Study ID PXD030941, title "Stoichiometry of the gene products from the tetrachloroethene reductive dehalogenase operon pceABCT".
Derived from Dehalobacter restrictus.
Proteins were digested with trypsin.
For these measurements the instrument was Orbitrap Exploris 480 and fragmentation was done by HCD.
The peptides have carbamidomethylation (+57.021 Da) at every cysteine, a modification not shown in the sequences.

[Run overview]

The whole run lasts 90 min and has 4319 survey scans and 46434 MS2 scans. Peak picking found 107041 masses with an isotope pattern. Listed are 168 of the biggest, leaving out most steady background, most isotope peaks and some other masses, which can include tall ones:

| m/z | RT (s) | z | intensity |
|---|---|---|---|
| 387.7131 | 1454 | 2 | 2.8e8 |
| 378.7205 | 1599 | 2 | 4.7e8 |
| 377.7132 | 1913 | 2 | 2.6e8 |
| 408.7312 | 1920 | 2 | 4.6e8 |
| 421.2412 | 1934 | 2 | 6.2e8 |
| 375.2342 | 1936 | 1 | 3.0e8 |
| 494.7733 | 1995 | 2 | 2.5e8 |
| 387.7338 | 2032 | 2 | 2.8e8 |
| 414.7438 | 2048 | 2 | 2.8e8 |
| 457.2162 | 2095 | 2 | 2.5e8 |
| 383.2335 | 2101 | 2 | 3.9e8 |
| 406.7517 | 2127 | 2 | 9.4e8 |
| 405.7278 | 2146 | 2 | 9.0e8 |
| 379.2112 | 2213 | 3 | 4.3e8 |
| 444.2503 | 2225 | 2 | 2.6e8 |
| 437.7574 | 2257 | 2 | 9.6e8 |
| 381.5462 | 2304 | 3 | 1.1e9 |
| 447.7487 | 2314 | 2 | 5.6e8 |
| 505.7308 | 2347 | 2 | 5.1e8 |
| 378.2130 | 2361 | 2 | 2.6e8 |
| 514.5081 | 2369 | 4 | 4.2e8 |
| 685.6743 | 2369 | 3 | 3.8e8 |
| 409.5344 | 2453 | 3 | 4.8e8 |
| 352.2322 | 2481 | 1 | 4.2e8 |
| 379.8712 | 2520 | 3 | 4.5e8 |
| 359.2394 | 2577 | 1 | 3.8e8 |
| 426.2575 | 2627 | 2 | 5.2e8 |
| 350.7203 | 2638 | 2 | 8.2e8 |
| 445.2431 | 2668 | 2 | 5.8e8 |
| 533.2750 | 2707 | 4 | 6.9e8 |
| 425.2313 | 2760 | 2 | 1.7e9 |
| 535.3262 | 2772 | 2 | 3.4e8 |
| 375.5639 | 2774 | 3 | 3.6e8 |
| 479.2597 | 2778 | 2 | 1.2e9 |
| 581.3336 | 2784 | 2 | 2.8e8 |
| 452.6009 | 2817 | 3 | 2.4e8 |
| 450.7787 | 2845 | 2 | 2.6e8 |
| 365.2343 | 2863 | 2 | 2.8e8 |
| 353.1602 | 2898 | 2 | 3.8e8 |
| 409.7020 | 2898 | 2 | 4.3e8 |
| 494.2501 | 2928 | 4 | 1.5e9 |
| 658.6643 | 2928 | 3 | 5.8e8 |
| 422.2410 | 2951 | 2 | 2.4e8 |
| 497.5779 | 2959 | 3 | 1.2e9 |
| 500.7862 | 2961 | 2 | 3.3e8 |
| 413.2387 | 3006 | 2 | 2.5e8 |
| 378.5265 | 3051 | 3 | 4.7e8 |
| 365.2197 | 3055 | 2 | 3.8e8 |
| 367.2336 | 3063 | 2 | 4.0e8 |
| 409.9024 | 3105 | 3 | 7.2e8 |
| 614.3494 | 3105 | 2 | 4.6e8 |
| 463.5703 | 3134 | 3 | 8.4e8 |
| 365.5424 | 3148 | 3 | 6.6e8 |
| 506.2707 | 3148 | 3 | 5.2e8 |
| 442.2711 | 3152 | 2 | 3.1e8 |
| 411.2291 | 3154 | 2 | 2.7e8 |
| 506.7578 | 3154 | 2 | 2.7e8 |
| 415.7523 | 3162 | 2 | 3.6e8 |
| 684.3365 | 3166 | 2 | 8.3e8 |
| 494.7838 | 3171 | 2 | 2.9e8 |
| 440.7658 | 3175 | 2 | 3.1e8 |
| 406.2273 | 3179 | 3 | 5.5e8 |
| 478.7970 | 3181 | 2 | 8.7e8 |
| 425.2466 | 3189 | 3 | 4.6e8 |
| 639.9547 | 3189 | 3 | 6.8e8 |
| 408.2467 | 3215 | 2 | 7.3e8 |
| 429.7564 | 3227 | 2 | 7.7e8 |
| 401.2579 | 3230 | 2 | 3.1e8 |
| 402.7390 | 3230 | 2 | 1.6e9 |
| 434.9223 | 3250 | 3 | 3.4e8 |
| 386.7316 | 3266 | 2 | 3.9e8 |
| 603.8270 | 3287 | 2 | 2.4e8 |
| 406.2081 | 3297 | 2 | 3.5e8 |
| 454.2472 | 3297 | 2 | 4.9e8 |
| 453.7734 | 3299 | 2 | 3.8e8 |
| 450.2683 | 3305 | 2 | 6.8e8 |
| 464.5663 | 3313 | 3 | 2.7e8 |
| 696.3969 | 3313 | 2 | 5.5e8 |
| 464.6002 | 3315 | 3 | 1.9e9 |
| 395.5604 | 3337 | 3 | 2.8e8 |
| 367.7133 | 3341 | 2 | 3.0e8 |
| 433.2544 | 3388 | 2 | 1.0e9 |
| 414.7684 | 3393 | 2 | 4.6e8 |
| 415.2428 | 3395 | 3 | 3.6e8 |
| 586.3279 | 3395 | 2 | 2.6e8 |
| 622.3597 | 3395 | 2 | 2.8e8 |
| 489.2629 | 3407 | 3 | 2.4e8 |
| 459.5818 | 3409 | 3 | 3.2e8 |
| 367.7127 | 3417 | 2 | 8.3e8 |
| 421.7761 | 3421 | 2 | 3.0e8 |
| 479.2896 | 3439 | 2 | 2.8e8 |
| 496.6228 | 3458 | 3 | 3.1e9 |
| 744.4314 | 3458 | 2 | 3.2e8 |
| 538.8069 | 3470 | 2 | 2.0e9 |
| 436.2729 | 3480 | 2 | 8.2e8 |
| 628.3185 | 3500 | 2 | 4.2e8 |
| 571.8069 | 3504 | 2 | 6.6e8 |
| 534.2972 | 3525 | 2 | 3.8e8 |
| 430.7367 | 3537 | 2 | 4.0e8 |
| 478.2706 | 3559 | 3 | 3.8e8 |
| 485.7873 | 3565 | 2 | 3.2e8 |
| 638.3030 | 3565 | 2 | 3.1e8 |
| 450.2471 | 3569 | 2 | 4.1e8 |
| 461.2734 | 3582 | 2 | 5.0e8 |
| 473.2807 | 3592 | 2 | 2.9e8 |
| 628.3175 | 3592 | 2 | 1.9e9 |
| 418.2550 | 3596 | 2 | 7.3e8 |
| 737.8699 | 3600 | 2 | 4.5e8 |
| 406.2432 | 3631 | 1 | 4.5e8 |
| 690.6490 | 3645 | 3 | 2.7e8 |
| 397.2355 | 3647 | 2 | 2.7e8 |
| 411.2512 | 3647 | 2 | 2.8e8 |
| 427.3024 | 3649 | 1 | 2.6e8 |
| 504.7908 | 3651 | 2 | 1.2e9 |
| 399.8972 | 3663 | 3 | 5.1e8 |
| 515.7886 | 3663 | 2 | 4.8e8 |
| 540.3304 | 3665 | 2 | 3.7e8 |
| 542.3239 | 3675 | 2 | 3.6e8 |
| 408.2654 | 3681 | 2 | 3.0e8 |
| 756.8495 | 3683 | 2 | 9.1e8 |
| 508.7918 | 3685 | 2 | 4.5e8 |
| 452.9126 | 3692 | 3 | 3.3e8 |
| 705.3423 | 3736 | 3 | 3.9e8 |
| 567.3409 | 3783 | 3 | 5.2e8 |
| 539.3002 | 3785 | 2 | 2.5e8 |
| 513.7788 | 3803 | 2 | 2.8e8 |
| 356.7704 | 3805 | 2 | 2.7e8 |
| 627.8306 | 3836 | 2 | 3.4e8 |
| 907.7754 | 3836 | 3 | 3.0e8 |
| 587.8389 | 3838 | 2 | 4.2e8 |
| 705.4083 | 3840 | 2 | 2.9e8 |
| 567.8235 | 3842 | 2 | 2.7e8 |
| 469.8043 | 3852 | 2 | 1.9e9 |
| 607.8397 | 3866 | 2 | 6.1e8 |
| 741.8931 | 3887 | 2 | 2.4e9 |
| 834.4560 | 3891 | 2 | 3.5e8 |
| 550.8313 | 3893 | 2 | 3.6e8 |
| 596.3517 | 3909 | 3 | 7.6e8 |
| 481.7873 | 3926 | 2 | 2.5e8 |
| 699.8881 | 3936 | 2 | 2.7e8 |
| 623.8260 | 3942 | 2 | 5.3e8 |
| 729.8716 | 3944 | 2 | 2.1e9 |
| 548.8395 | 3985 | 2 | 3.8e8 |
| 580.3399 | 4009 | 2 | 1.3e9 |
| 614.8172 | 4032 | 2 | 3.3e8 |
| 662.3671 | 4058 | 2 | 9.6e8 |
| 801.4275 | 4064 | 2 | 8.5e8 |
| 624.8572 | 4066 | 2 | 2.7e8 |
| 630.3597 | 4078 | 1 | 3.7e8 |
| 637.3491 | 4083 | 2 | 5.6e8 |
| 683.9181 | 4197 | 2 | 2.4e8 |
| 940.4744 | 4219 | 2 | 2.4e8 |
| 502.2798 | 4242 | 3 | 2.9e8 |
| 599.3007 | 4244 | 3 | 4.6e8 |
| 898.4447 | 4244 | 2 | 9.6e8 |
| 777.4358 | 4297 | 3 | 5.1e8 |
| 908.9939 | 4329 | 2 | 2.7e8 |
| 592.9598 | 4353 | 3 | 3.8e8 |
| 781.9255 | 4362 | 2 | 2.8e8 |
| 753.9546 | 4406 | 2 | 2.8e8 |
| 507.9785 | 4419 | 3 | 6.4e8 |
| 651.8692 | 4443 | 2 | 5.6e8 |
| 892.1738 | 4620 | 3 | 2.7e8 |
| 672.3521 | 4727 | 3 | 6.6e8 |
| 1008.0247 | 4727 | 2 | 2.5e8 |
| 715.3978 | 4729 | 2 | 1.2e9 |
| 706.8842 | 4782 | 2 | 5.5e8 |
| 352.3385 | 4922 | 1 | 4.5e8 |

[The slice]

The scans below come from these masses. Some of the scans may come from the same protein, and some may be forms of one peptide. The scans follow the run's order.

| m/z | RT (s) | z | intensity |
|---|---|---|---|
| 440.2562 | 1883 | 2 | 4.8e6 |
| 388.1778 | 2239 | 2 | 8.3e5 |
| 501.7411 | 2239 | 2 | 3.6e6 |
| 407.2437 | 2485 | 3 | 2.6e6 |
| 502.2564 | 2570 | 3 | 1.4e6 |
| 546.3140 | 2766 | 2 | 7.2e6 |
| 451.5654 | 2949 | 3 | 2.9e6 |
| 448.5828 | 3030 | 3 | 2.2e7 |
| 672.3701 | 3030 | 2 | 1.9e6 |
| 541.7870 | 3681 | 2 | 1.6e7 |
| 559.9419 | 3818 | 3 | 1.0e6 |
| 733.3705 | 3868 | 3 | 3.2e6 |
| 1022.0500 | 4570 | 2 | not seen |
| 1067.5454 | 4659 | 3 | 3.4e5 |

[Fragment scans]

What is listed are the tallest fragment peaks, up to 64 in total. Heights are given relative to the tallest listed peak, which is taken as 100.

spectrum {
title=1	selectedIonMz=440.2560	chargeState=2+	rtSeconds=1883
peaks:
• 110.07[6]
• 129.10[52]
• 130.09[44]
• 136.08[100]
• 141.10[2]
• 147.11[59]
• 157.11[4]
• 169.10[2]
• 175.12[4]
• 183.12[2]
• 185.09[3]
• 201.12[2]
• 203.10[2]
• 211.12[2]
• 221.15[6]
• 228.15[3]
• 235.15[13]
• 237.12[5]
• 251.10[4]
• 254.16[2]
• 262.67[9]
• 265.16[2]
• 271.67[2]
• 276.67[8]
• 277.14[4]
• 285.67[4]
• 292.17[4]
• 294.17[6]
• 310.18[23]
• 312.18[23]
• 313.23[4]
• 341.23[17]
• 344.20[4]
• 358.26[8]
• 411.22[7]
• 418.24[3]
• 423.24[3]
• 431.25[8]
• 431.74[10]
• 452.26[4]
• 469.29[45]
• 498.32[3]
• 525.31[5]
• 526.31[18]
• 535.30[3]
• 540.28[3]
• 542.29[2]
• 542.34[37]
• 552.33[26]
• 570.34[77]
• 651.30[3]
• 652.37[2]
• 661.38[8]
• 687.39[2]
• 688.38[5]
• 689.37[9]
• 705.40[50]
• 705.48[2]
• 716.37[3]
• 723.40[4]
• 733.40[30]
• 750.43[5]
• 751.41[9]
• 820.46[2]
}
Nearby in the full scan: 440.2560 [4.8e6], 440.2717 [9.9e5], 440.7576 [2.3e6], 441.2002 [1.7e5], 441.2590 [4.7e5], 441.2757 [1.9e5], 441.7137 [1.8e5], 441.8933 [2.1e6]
Peak annotations: 129.10: y1-H2O+, 130.09: y1-NH3+, 136.08: imm(Y), 147.11: y1+, 211.12: b2-NH3+, 228.15: b2+, 235.15: b4++, 276.67: b5-H2O++, 285.67: b5++, 292.17: y2-H2O+, 310.18: y2+, 313.23: a3+, 341.23: b3+, 411.22: y3+, 431.25: p-H2O++, 431.74: p-NH3++, 452.26: b4-NH3+, 469.29: b4+, 542.34: a5+, 552.33: b5-H2O+, 570.34: b5+, 652.37: y5+, 705.40: a6+, 716.37: b6-NH3+, 723.40: y6+, 733.40: b6+
Candidates:
  RALQTYK 0.99
From: ATP-binding cassette domain-containing protein (GQ588_08455, A0A857DJJ2)

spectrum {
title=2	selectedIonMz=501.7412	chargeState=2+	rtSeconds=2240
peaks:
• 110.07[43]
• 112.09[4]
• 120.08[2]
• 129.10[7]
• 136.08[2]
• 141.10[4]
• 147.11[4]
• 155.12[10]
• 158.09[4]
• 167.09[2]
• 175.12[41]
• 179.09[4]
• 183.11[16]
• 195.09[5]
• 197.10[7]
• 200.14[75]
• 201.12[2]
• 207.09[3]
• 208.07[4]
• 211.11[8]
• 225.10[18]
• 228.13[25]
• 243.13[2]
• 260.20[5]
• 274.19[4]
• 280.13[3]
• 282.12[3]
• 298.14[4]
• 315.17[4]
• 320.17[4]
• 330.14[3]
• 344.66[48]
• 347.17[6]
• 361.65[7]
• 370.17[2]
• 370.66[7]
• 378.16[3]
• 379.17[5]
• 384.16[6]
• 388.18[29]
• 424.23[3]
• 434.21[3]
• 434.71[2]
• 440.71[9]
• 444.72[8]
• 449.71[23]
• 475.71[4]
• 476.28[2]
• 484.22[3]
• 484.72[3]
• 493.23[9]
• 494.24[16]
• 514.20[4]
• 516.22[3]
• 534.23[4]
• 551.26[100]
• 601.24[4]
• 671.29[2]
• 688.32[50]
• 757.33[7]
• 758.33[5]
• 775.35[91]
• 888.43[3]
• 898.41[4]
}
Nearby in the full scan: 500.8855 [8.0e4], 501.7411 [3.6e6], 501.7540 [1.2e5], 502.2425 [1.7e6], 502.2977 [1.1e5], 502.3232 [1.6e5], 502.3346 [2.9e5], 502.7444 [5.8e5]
Peak annotations: 110.07: imm(H), 112.09: imm(R-NH3), 120.08: imm(F), 158.09: y1-NH3+, 167.09: internal HG-CO, 175.12: y1+, 183.11: internal LS-H2O, 195.09: internal HG, 197.10: internal SH-CO, 200.14: a2+, 201.12: internal LS, 207.09: internal SH-H2O, 211.11: b2-NH3+, 225.10: internal SH, 228.13: b2+, 282.12: internal SHG, 298.14: b3-NH3+, 315.17: b3+, 330.14: y3-NH3+, 344.66: y6++, 347.17: y3+, 379.17: y7-H2O++, 388.18: y7++, 434.21: b4-H2O+, 444.72: y8++, 493.23: p-NH3++, 494.24: y4+, 534.23: y5-NH3+, 551.26: y5+, 671.29: y6-NH3+, 688.32: y6+, 757.33: y7-H2O+, 758.33: y7-NH3+, 775.35: y7+, 888.43: y8+
Candidates:
  NLSHGFGDR 0.99
From: ATP-binding cassette domain-containing protein (GQ588_08455, A0A857DJJ2)

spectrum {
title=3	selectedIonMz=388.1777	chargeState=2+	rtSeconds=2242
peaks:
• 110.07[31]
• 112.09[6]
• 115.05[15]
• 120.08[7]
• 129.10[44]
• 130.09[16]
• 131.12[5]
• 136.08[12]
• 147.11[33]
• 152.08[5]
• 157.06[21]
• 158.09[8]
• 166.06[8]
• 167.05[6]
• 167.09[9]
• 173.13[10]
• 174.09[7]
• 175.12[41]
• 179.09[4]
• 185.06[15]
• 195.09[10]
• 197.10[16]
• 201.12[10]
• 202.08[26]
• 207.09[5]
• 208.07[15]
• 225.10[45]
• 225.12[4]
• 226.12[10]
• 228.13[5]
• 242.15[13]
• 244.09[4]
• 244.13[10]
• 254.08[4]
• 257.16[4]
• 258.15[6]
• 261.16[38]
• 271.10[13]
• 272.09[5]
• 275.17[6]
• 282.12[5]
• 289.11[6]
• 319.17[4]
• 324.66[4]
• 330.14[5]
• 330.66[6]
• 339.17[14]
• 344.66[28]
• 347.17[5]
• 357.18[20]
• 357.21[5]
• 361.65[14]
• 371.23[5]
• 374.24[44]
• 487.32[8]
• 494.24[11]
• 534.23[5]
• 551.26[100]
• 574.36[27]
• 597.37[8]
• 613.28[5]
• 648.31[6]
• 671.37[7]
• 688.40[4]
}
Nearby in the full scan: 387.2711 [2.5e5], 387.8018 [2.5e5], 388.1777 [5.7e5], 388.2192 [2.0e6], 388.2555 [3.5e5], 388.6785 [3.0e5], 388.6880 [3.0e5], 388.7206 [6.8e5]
Compared with scan 2, this peptide measures about 227.13 Da lighter. The two peak together, so the shorter may have broken off the longer in the ion source. The peaks in common include that scan's y1+, y3+, y4+, y5+ and y6++.
Peak annotations: 110.07: imm(H), 112.09: imm(R-NH3), 120.08: imm(F), 158.09: y1-NH3+, 175.12: y1+, 197.10: a2+, 207.09: b2-H2O+, 225.10: b2+, 282.12: b3+, 330.14: y3-NH3+, 344.66: y6++, 347.17: y3+, 494.24: y4+, 534.23: y5-NH3+, 551.26: y5+
Candidates:
  SHGFGDR 0.98
From: ATP-binding cassette domain-containing protein (GQ588_08455, A0A857DJJ2)

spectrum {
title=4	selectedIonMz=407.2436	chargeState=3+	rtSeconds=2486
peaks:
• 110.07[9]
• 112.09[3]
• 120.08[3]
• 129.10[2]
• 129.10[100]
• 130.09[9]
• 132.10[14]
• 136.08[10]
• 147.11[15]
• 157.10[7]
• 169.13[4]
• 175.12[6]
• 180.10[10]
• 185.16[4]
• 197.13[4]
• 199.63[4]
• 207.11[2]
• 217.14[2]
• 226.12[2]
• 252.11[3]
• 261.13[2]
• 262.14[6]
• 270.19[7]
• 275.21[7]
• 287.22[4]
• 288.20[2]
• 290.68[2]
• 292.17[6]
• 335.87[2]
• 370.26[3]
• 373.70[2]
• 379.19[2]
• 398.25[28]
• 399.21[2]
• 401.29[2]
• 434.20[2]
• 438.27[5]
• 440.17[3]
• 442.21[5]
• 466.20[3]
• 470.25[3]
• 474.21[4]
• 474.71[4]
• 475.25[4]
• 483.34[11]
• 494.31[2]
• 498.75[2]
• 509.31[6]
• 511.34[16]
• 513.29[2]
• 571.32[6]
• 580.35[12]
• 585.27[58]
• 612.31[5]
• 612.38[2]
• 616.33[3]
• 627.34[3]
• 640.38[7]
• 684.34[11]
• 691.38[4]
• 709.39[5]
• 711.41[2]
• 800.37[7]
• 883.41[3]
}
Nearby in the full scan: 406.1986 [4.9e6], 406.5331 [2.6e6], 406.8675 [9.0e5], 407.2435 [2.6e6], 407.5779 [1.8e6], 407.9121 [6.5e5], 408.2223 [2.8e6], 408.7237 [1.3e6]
Peak annotations: 112.09: imm(R-NH3), 129.10: y1-H2O+, 130.09: y1-NH3+, 136.08: imm(Y), 147.11: y1+, 199.63: b3++, 270.19: b2+, 275.21: y2+, 290.68: y5++, 370.26: a3+, 398.25: b3+, 438.27: y3+, 483.34: a4+, 494.31: b4-NH3+, 509.31: y4+, 511.34: b4+, 580.35: y5+, 612.38: a5+, 640.38: b5+, 691.38: y6-H2O+, 709.39: y6+, 711.41: b6+
Candidates:
  RLQLEAAYKK 0.99
From: ATP-binding cassette domain-containing protein (GQ588_08455, A0A857DJJ2)

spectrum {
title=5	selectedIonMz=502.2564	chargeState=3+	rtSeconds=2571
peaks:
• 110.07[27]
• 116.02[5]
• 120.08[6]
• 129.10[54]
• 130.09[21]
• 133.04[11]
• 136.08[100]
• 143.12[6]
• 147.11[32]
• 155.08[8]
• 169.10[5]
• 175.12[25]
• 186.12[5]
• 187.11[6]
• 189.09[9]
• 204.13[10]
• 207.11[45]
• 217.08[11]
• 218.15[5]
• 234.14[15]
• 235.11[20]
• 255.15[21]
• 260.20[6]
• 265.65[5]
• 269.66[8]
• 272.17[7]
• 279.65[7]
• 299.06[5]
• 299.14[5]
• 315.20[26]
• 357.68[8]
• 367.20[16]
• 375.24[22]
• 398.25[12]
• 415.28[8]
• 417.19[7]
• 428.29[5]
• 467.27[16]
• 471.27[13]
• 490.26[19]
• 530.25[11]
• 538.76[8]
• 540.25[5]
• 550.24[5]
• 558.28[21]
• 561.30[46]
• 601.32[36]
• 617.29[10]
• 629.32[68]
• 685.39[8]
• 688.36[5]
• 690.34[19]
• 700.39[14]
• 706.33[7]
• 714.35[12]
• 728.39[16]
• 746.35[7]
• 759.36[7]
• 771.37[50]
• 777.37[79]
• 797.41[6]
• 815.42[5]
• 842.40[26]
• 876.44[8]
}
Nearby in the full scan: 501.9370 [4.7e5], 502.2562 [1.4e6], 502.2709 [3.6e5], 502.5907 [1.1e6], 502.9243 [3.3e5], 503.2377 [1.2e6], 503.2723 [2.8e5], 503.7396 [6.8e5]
Peak annotations: 133.04: imm(C(cam)), 175.12: y1+, 279.65: b4++, 375.24: y3+, 398.25: b3+, 490.26: y4+, 558.28: b4+, 561.30: y5+, 601.32: a5+, 629.32: b5+, 690.34: y6+, 700.39: a6+, 728.39: b6+, 759.36: y7-H2O+, 777.37: y7+, 797.41: b7-H2O+, 815.42: b7+, 876.44: y8+
Candidates:
  RQLCAVSEADTVR 0.99
From: DUF972 family protein (GQ588_00865, A0A857DDL2)

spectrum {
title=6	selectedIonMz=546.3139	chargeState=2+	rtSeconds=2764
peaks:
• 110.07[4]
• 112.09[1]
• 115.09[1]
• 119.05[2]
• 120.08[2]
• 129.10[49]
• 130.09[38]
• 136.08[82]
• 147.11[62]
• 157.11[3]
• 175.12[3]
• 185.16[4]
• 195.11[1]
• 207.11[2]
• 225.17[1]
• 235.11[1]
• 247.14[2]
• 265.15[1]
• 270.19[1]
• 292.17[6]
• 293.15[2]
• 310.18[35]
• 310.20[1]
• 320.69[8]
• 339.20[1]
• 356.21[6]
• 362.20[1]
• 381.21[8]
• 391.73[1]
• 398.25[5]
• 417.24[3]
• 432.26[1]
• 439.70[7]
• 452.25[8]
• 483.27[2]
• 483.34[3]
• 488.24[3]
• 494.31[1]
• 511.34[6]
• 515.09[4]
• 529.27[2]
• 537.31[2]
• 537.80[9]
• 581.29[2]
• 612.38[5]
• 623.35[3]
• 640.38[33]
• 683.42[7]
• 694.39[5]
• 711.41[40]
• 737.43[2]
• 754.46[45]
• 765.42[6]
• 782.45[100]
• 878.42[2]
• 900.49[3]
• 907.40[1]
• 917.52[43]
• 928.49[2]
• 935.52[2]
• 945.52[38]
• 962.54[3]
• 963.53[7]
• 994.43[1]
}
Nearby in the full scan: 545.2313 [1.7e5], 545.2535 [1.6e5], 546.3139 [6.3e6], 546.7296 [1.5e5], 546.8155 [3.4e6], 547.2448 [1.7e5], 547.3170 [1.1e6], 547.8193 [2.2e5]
Against scan 4, this peptide measures about 128.10 Da lighter. Recurring here: scan 4's b2+, b3+, b4+, b5+, b6+ and y1+. Shifted by that mass: that scan's y3+ to 310.18 (y2+ here), y4+ to 381.21 (y3+ here), y5+ to 452.25 (y4+ here), y6+ to 581.29 (y5+ here).
Peak annotations: 112.09: imm(R-NH3), 129.10: y1-H2O+, 130.09: y1-NH3+, 136.08: imm(Y), 147.11: y1+, 207.11: internal AY-CO, 235.11: internal AY, 270.19: b2+, 292.17: y2-H2O+, 293.15: y2-NH3+, 310.18: y2+, 320.69: b5++, 356.21: b6++, 381.21: y3+, 391.73: b7++, 398.25: b3+, 452.25: y4+, 483.34: a4+, 494.31: b4-NH3+, 511.34: b4+, 537.31: p-H2O++, 537.80: p-NH3++, 581.29: y5+, 612.38: a5+, 623.35: b5-NH3+, 640.38: b5+, 683.42: a6+, 711.41: b6+, 754.46: a7+, 765.42: b7-NH3+, 782.45: b7+, 917.52: a8+, 928.49: b8-NH3+, 935.52: y8+, 945.52: b8+
Candidates:
  RLQLEAAYK 0.99
From: ATP-binding cassette domain-containing protein (GQ588_08455, A0A857DJJ2)

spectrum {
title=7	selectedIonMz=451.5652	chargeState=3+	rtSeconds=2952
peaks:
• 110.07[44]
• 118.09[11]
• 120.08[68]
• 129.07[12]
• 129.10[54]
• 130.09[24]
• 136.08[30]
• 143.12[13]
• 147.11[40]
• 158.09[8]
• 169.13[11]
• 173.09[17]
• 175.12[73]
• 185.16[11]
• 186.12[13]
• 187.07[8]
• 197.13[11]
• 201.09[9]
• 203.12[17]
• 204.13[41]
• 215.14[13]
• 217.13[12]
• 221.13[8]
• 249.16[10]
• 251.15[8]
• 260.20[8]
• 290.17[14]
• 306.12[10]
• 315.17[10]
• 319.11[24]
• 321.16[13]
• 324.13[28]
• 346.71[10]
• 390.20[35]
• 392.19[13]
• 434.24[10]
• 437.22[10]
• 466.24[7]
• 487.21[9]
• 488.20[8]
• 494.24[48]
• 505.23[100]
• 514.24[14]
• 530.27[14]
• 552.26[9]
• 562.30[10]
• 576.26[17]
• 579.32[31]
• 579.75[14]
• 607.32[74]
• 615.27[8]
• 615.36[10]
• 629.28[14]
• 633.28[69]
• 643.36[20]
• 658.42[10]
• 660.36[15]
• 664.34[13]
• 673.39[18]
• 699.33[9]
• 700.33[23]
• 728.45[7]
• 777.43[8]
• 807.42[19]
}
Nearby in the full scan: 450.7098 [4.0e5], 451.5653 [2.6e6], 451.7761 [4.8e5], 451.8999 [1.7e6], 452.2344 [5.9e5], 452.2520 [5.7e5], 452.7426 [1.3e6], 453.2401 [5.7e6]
Peak annotations: 110.07: imm(H), 129.07: internal GA, 129.10: y1-H2O+, 130.09: y1-NH3+, 147.11: y1+, 186.12: y2-H2O+, 187.07: b2+, 204.13: y2+, 251.15: internal HI, 306.12: b3-H2O+, 315.17: y3-H2O+, 324.13: b3+, 390.20: y4+, 437.22: b4+, 466.24: a5+, 487.21: y5-H2O+, 488.20: y5-NH3+, 494.24: b5+, 505.23: y5+, 576.26: y6+, 579.32: a6+, 607.32: b6+, 615.27: y7-H2O+, 633.28: y7+, 777.43: b8+
Candidates:
  GEHIGLIGAN[+0.9840]GEGK 0.99
From: ATP-binding cassette domain-containing protein (GQ588_08455, A0A857DJJ2)

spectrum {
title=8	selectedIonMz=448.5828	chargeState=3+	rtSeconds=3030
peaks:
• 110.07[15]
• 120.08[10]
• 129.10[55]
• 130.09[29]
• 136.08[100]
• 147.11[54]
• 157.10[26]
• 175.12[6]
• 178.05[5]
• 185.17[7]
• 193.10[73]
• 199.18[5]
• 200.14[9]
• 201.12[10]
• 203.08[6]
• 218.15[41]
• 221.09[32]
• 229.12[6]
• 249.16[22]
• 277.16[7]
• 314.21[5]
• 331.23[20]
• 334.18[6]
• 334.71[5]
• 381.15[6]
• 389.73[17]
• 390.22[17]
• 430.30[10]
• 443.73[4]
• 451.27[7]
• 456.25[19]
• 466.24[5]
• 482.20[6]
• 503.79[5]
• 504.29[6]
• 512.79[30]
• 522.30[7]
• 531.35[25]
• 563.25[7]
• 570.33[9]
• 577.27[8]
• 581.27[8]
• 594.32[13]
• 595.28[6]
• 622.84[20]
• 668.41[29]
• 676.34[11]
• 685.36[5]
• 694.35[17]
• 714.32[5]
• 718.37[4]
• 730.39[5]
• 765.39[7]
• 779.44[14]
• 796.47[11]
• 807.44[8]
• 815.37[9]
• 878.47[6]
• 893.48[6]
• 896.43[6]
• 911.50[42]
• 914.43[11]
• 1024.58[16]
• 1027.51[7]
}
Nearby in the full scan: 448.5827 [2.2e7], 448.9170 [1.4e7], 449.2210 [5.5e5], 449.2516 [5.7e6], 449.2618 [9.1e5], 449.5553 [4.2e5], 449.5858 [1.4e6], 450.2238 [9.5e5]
Peak annotations: 110.07: imm(H), 129.10: a2+, 130.09: y1-NH3+, 136.08: imm(Y), 147.11: y1+, 157.10: b2+, 193.10: internal GY-CO, 200.14: y2-H2O+, 201.12: y2-NH3+, 218.15: y2+, 221.09: internal GY, 229.12: internal LD, 249.16: internal YL-CO, 277.16: internal YL, 314.21: y3-NH3+, 331.23: y3+, 334.18: internal GYL, 334.71: y6++, 381.15: internal DQH, 389.73: y7-H2O++, 390.22: y7-NH3++, 430.30: y4+, 451.27: internal HTVL, 456.25: y8++, 466.24: internal QHTV, 482.20: internal DQHT, 503.79: y9-H2O++, 512.79: y9++, 531.35: y5+, 594.32: y10++, 622.84: y11++, 668.41: y6+, 779.44: y7-NH3+, 796.47: y7+, 893.48: y8-H2O+, 896.43: b8-H2O+, 911.50: y8+, 914.43: b8+, 1024.58: y9+
Candidates:
  VGYLDQHTVLAK 0.99
From: ATP-binding cassette domain-containing protein (GQ588_08455, A0A857DJJ2)

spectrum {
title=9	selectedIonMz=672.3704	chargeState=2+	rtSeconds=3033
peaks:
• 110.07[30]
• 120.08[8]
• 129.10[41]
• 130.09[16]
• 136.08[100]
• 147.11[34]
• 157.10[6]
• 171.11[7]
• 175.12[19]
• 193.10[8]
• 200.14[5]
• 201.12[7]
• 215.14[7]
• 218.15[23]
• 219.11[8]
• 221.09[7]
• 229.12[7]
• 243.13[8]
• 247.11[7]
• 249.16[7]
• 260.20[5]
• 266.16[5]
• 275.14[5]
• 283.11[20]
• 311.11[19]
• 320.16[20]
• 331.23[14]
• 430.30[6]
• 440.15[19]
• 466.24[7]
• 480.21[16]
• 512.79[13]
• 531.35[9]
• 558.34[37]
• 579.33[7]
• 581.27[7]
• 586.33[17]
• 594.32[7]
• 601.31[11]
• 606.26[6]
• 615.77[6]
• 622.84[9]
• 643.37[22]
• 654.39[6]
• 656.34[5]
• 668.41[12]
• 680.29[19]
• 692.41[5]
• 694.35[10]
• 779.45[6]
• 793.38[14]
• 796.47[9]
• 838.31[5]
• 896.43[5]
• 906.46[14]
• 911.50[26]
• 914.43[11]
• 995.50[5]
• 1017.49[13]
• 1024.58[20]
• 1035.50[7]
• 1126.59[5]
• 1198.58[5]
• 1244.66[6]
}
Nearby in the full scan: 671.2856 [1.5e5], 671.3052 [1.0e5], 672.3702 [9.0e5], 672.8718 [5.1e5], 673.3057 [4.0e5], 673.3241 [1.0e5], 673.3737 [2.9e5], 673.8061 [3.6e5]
Same neutral mass as scan 8, in a different charge state and at about the same time. Recurring here: that scan's y5+, y6+, y7+, y8+, y9+, y9++, y10++ and y11++.
Peak annotations: 110.07: imm(H), 129.10: a2+, 130.09: y1-NH3+, 136.08: imm(Y), 147.11: y1+, 157.10: b2+, 193.10: internal GY-CO, 200.14: y2-H2O+, 201.12: y2-NH3+, 218.15: y2+, 221.09: internal GY, 229.12: internal LD, 320.16: b3+, 331.23: y3+, 430.30: y4+, 466.24: internal QHTV, 512.79: y9++, 531.35: y5+, 594.32: y10++, 622.84: y11++, 668.41: y6+, 779.45: y7-NH3+, 796.47: y7+, 896.43: b8-H2O+, 911.50: y8+, 914.43: b8+, 995.50: b9-H2O+, 1024.58: y9+, 1126.59: b10+, 1244.66: y11+
Candidates:
  VGYLDQHTVLAK 0.99
From: ATP-binding cassette domain-containing protein (GQ588_08455, A0A857DJJ2)

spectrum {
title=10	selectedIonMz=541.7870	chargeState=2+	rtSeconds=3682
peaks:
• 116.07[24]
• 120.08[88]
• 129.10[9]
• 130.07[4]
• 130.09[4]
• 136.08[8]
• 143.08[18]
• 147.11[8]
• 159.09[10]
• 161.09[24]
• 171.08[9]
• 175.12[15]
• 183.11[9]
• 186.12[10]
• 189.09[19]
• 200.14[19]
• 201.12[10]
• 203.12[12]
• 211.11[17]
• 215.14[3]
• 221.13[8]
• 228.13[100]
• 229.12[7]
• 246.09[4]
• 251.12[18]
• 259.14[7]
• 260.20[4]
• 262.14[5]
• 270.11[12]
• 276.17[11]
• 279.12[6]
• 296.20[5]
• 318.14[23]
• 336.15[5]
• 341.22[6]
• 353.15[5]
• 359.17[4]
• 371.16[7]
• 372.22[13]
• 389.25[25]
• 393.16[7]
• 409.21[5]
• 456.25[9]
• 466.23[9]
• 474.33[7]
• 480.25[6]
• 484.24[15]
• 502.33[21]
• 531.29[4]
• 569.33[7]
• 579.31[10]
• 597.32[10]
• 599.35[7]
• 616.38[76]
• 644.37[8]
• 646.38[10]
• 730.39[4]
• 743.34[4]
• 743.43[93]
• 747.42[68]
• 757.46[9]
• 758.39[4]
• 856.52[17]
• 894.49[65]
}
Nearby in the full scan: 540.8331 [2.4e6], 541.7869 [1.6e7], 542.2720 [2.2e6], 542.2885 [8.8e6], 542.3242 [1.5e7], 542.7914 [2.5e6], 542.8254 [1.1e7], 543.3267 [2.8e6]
Peak annotations: 120.08: imm(F), 161.09: a2+, 171.08: b2-H2O+, 175.12: y1+, 189.09: b2+, 215.14: internal IT, 246.09: internal MN, 251.12: internal FM-CO, 259.14: y2-NH3+, 276.17: y2+, 279.12: internal FM, 318.14: b3-H2O+, 336.15: b3+, 359.17: internal MNI, 372.22: y3-NH3+, 389.25: y3+, 393.16: internal FMN, 502.33: y4+, 599.35: y5-NH3+, 616.38: y5+, 730.39: y6-NH3+, 747.42: y6+, 894.49: y7+
Candidates:
  STFMNIITR 0.99
From: ATP-binding cassette domain-containing protein (GQ588_08455, A0A857DJJ2)
Probable second peptide in the scan: LNIPGDTLLK [z=2] - 147.11: y1+, 228.13: b2+, 260.20: y2+, 341.22: b3+, 474.33: y4+, 646.38: y6+, 743.43: y7+, 856.52: y8+

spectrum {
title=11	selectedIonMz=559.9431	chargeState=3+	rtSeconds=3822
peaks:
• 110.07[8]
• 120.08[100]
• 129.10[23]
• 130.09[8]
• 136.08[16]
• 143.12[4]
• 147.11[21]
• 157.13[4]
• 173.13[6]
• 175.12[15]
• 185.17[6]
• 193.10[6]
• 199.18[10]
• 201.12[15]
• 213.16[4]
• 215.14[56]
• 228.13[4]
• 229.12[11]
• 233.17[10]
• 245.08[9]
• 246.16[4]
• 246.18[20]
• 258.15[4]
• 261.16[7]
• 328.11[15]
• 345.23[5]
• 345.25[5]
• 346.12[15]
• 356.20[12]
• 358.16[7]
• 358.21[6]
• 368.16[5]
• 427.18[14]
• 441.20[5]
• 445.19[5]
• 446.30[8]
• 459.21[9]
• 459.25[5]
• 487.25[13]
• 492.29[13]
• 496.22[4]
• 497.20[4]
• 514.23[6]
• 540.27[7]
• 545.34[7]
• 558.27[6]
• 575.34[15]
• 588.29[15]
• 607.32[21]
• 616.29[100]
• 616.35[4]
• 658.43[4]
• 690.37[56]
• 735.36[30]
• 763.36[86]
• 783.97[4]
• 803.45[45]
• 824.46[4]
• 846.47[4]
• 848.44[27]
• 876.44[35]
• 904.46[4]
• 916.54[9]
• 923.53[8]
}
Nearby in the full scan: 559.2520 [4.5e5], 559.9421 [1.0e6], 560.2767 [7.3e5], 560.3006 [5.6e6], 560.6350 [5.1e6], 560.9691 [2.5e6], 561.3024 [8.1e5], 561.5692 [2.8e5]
Peak annotations: 120.08: imm(F), 175.12: y1+, 246.16: y2+, 345.23: y3+, 368.16: b3-NH3+, 492.29: y4+, 496.22: b4-H2O+, 497.20: b4-NH3+, 514.23: b4+, 607.32: y5+
Candidates:
  QQQEISDLEDFVAR 0.90
From: ATP-binding cassette domain-containing protein (GQ588_08455, A0A857DJJ2)
Probable second peptide in the scan: RQAMEFLLDETVVK [z=3] - 147.11: y1+, 246.18: y2+, 345.25: y3+, 356.20: b3+, 446.30: y4+, 487.25: b4+, 575.34: y5+, 616.29: b5+, 690.37: y6+, 763.36: b6+, 803.45: y7+, 876.44: b7+, 916.54: y8+

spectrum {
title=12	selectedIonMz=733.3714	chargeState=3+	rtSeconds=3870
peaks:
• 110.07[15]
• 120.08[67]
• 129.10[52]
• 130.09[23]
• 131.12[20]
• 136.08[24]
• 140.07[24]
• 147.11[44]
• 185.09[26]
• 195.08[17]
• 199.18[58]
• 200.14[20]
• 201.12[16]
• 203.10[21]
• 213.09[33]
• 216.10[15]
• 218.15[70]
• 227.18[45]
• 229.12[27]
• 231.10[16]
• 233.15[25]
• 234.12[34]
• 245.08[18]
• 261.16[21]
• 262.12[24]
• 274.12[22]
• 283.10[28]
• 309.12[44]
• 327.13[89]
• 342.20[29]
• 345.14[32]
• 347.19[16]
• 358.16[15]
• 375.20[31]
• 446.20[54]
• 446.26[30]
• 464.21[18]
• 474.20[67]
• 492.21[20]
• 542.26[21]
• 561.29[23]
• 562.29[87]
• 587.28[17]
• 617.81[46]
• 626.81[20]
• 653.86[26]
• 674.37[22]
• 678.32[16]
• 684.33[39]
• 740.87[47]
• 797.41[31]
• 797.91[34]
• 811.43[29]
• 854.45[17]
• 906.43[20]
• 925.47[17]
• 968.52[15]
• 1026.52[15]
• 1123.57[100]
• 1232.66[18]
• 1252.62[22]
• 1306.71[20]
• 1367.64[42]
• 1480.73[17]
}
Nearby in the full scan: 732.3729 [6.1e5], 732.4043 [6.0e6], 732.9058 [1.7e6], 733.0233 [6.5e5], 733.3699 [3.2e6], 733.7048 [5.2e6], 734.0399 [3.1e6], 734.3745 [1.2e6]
Peak annotations: 110.07: imm(H), 120.08: imm(F), 129.10: y1-H2O+, 130.09: y1-NH3+, 147.11: y1+, 199.18: internal LL-CO, 200.14: y2-H2O+, 201.12: y2-NH3+, 203.10: a2+, 213.09: b2-H2O+, 216.10: internal TN, 218.15: y2+, 227.18: internal LL, 229.12: internal LD, 231.10: b2+, 234.12: internal NF-CO, 245.08: internal DE, 261.16: internal FL, 262.12: internal NF, 327.13: b3-H2O+, 342.20: internal LLD, 345.14: b3+, 347.19: y3+, 358.16: internal LDE, 375.20: internal NFL, 446.26: y4+, 464.21: a4+, 474.20: b4-H2O+, 492.21: b4+, 561.29: y5+, 562.29: y10++, 587.28: b5-H2O+, 617.81: y11-H2O++, 626.81: y11++, 674.37: y6+, 678.32: internal PTNHLD, 684.33: y12++, 740.87: y13++, 797.41: y14++, 797.91: y14++ isotope, 811.43: y7+, 925.47: y8+, 1026.52: y9+, 1123.57: y10+, 1252.62: y11+, 1367.64: y12+, 1480.73: y13+
Candidates:
  ETNFLLLDEPTNHLDVEAK 0.99
From: ATP-binding cassette domain-containing protein (GQ588_08455, A0A857DJJ2)

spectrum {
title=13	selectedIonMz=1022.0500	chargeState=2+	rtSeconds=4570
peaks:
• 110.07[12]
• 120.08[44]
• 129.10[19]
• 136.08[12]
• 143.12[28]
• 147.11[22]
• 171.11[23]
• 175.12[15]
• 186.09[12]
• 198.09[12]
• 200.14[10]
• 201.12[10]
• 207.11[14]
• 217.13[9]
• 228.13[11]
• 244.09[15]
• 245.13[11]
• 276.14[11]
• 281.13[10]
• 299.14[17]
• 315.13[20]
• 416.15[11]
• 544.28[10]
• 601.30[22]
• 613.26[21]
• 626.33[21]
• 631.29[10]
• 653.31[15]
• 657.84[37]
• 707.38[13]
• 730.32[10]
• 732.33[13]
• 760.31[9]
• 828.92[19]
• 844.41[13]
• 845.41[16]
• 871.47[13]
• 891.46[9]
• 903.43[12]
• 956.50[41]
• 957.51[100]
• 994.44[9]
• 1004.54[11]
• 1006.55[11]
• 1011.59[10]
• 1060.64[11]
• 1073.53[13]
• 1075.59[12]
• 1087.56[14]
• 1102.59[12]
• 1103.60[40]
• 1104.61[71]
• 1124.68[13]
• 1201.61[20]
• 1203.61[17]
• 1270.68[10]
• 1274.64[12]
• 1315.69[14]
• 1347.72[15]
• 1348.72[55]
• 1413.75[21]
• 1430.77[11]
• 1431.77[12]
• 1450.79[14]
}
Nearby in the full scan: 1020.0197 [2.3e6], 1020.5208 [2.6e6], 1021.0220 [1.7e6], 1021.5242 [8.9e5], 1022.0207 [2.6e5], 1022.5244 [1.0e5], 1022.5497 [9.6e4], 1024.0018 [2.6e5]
Peak annotations: no assignments
Candidates: none found

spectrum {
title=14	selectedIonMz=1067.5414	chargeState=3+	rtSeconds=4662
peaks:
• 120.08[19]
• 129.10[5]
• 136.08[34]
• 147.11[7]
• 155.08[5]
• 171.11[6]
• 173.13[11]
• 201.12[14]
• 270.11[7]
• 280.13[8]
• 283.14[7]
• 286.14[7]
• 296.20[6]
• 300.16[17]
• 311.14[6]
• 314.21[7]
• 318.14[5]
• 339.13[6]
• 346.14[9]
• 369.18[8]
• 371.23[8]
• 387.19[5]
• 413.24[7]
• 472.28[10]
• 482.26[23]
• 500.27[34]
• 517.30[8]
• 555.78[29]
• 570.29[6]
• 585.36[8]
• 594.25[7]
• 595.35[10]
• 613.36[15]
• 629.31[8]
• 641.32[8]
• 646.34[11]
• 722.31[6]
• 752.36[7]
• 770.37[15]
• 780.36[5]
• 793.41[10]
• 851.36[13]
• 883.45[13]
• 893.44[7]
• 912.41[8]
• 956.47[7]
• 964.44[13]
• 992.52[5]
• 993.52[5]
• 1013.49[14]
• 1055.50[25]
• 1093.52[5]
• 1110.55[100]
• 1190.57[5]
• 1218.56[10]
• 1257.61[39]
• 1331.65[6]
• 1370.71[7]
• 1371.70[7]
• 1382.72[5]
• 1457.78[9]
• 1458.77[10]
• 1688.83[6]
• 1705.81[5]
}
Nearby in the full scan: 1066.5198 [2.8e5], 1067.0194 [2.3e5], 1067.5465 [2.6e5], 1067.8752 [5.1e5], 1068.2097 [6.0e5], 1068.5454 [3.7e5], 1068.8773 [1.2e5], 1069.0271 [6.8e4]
Peak annotations: 120.08: imm(F), 129.10: y1-H2O+, 136.08: imm(Y), 147.11: y1+, 155.08: internal PG, 171.11: internal IG, 173.13: a2+, 201.12: b2+, 283.14: internal YF-CO, 286.14: internal LGD, 296.20: b3-H2O+, 300.16: internal IGE, 311.14: internal YF, 314.21: b3+, 318.14: internal PGY, 371.23: b4+, 413.24: internal IIGE, 472.28: a5+, 482.26: b5-H2O+, 500.27: b5+, 517.30: y4+, 555.78: y9++, 570.29: internal PSLSGQ, 585.36: a6+, 594.25: internal PGYFE, 595.35: b6-H2O+, 613.36: b6+, 629.31: y10++, 646.34: y5+, 722.31: internal PGYFEQ, 793.41: y6+, 956.47: y7+, 1013.49: y8+, 1093.52: y9-NH3+, 1110.55: y9+, 1257.61: y10+, 1382.72: b14+, 1705.81: y14+
Candidates:
  SIIGEIPSLSGQAELGDYLFPGYFEQEIK 0.99
From: ATP-binding cassette domain-containing protein (GQ588_08455, A0A857DJJ2)

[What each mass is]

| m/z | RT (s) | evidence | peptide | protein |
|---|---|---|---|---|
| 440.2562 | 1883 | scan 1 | RALQTYK | ATP-binding cassette domain-containing protein (A0A857DJJ2) |
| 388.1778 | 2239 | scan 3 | SHGFGDR | ATP-binding cassette domain-containing protein (A0A857DJJ2) |
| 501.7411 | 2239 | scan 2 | NLSHGFGDR | ATP-binding cassette domain-containing protein (A0A857DJJ2) |
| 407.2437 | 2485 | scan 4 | RLQLEAAYKK | ATP-binding cassette domain-containing protein (A0A857DJJ2) |
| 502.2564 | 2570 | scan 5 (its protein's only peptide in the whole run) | RQLCAVSEADTVR | DUF972 family protein (A0A857DDL2) (rests on one peptide) |
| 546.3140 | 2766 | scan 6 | RLQLEAAYK | ATP-binding cassette domain-containing protein (A0A857DJJ2) |
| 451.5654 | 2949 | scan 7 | GEHIGLIGAN[+0.9840]GEGK | ATP-binding cassette domain-containing protein (A0A857DJJ2) |
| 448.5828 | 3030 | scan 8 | VGYLDQHTVLAK | ATP-binding cassette domain-containing protein (A0A857DJJ2) |
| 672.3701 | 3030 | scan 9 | VGYLDQHTVLAK | ATP-binding cassette domain-containing protein (A0A857DJJ2) |
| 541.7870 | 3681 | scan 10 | STFMNIITR | ATP-binding cassette domain-containing protein (A0A857DJJ2) |
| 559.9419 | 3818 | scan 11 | QQQEISDLEDFVAR | ATP-binding cassette domain-containing protein (A0A857DJJ2) |
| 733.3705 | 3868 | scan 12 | ETNFLLLDEPTNHLDVEAK | ATP-binding cassette domain-containing protein (A0A857DJJ2) |
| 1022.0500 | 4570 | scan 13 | unlabelled | - |
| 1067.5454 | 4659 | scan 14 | SIIGEIPSLSGQAELGDYLFPGYFEQEIK | ATP-binding cassette domain-containing protein (A0A857DJJ2) |

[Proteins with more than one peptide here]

- Scans 1, 2, 3, 4, 6, 7, 8, 9, 10, 11, 12 and 14: 11 peptides of ATP-binding cassette domain-containing protein (GQ588_08455, A0A857DJJ2). These scans cover residues 8-16, 29-51, 68-79, 255-278, 369-397, 458-476 and 481-487 of its 518 residues.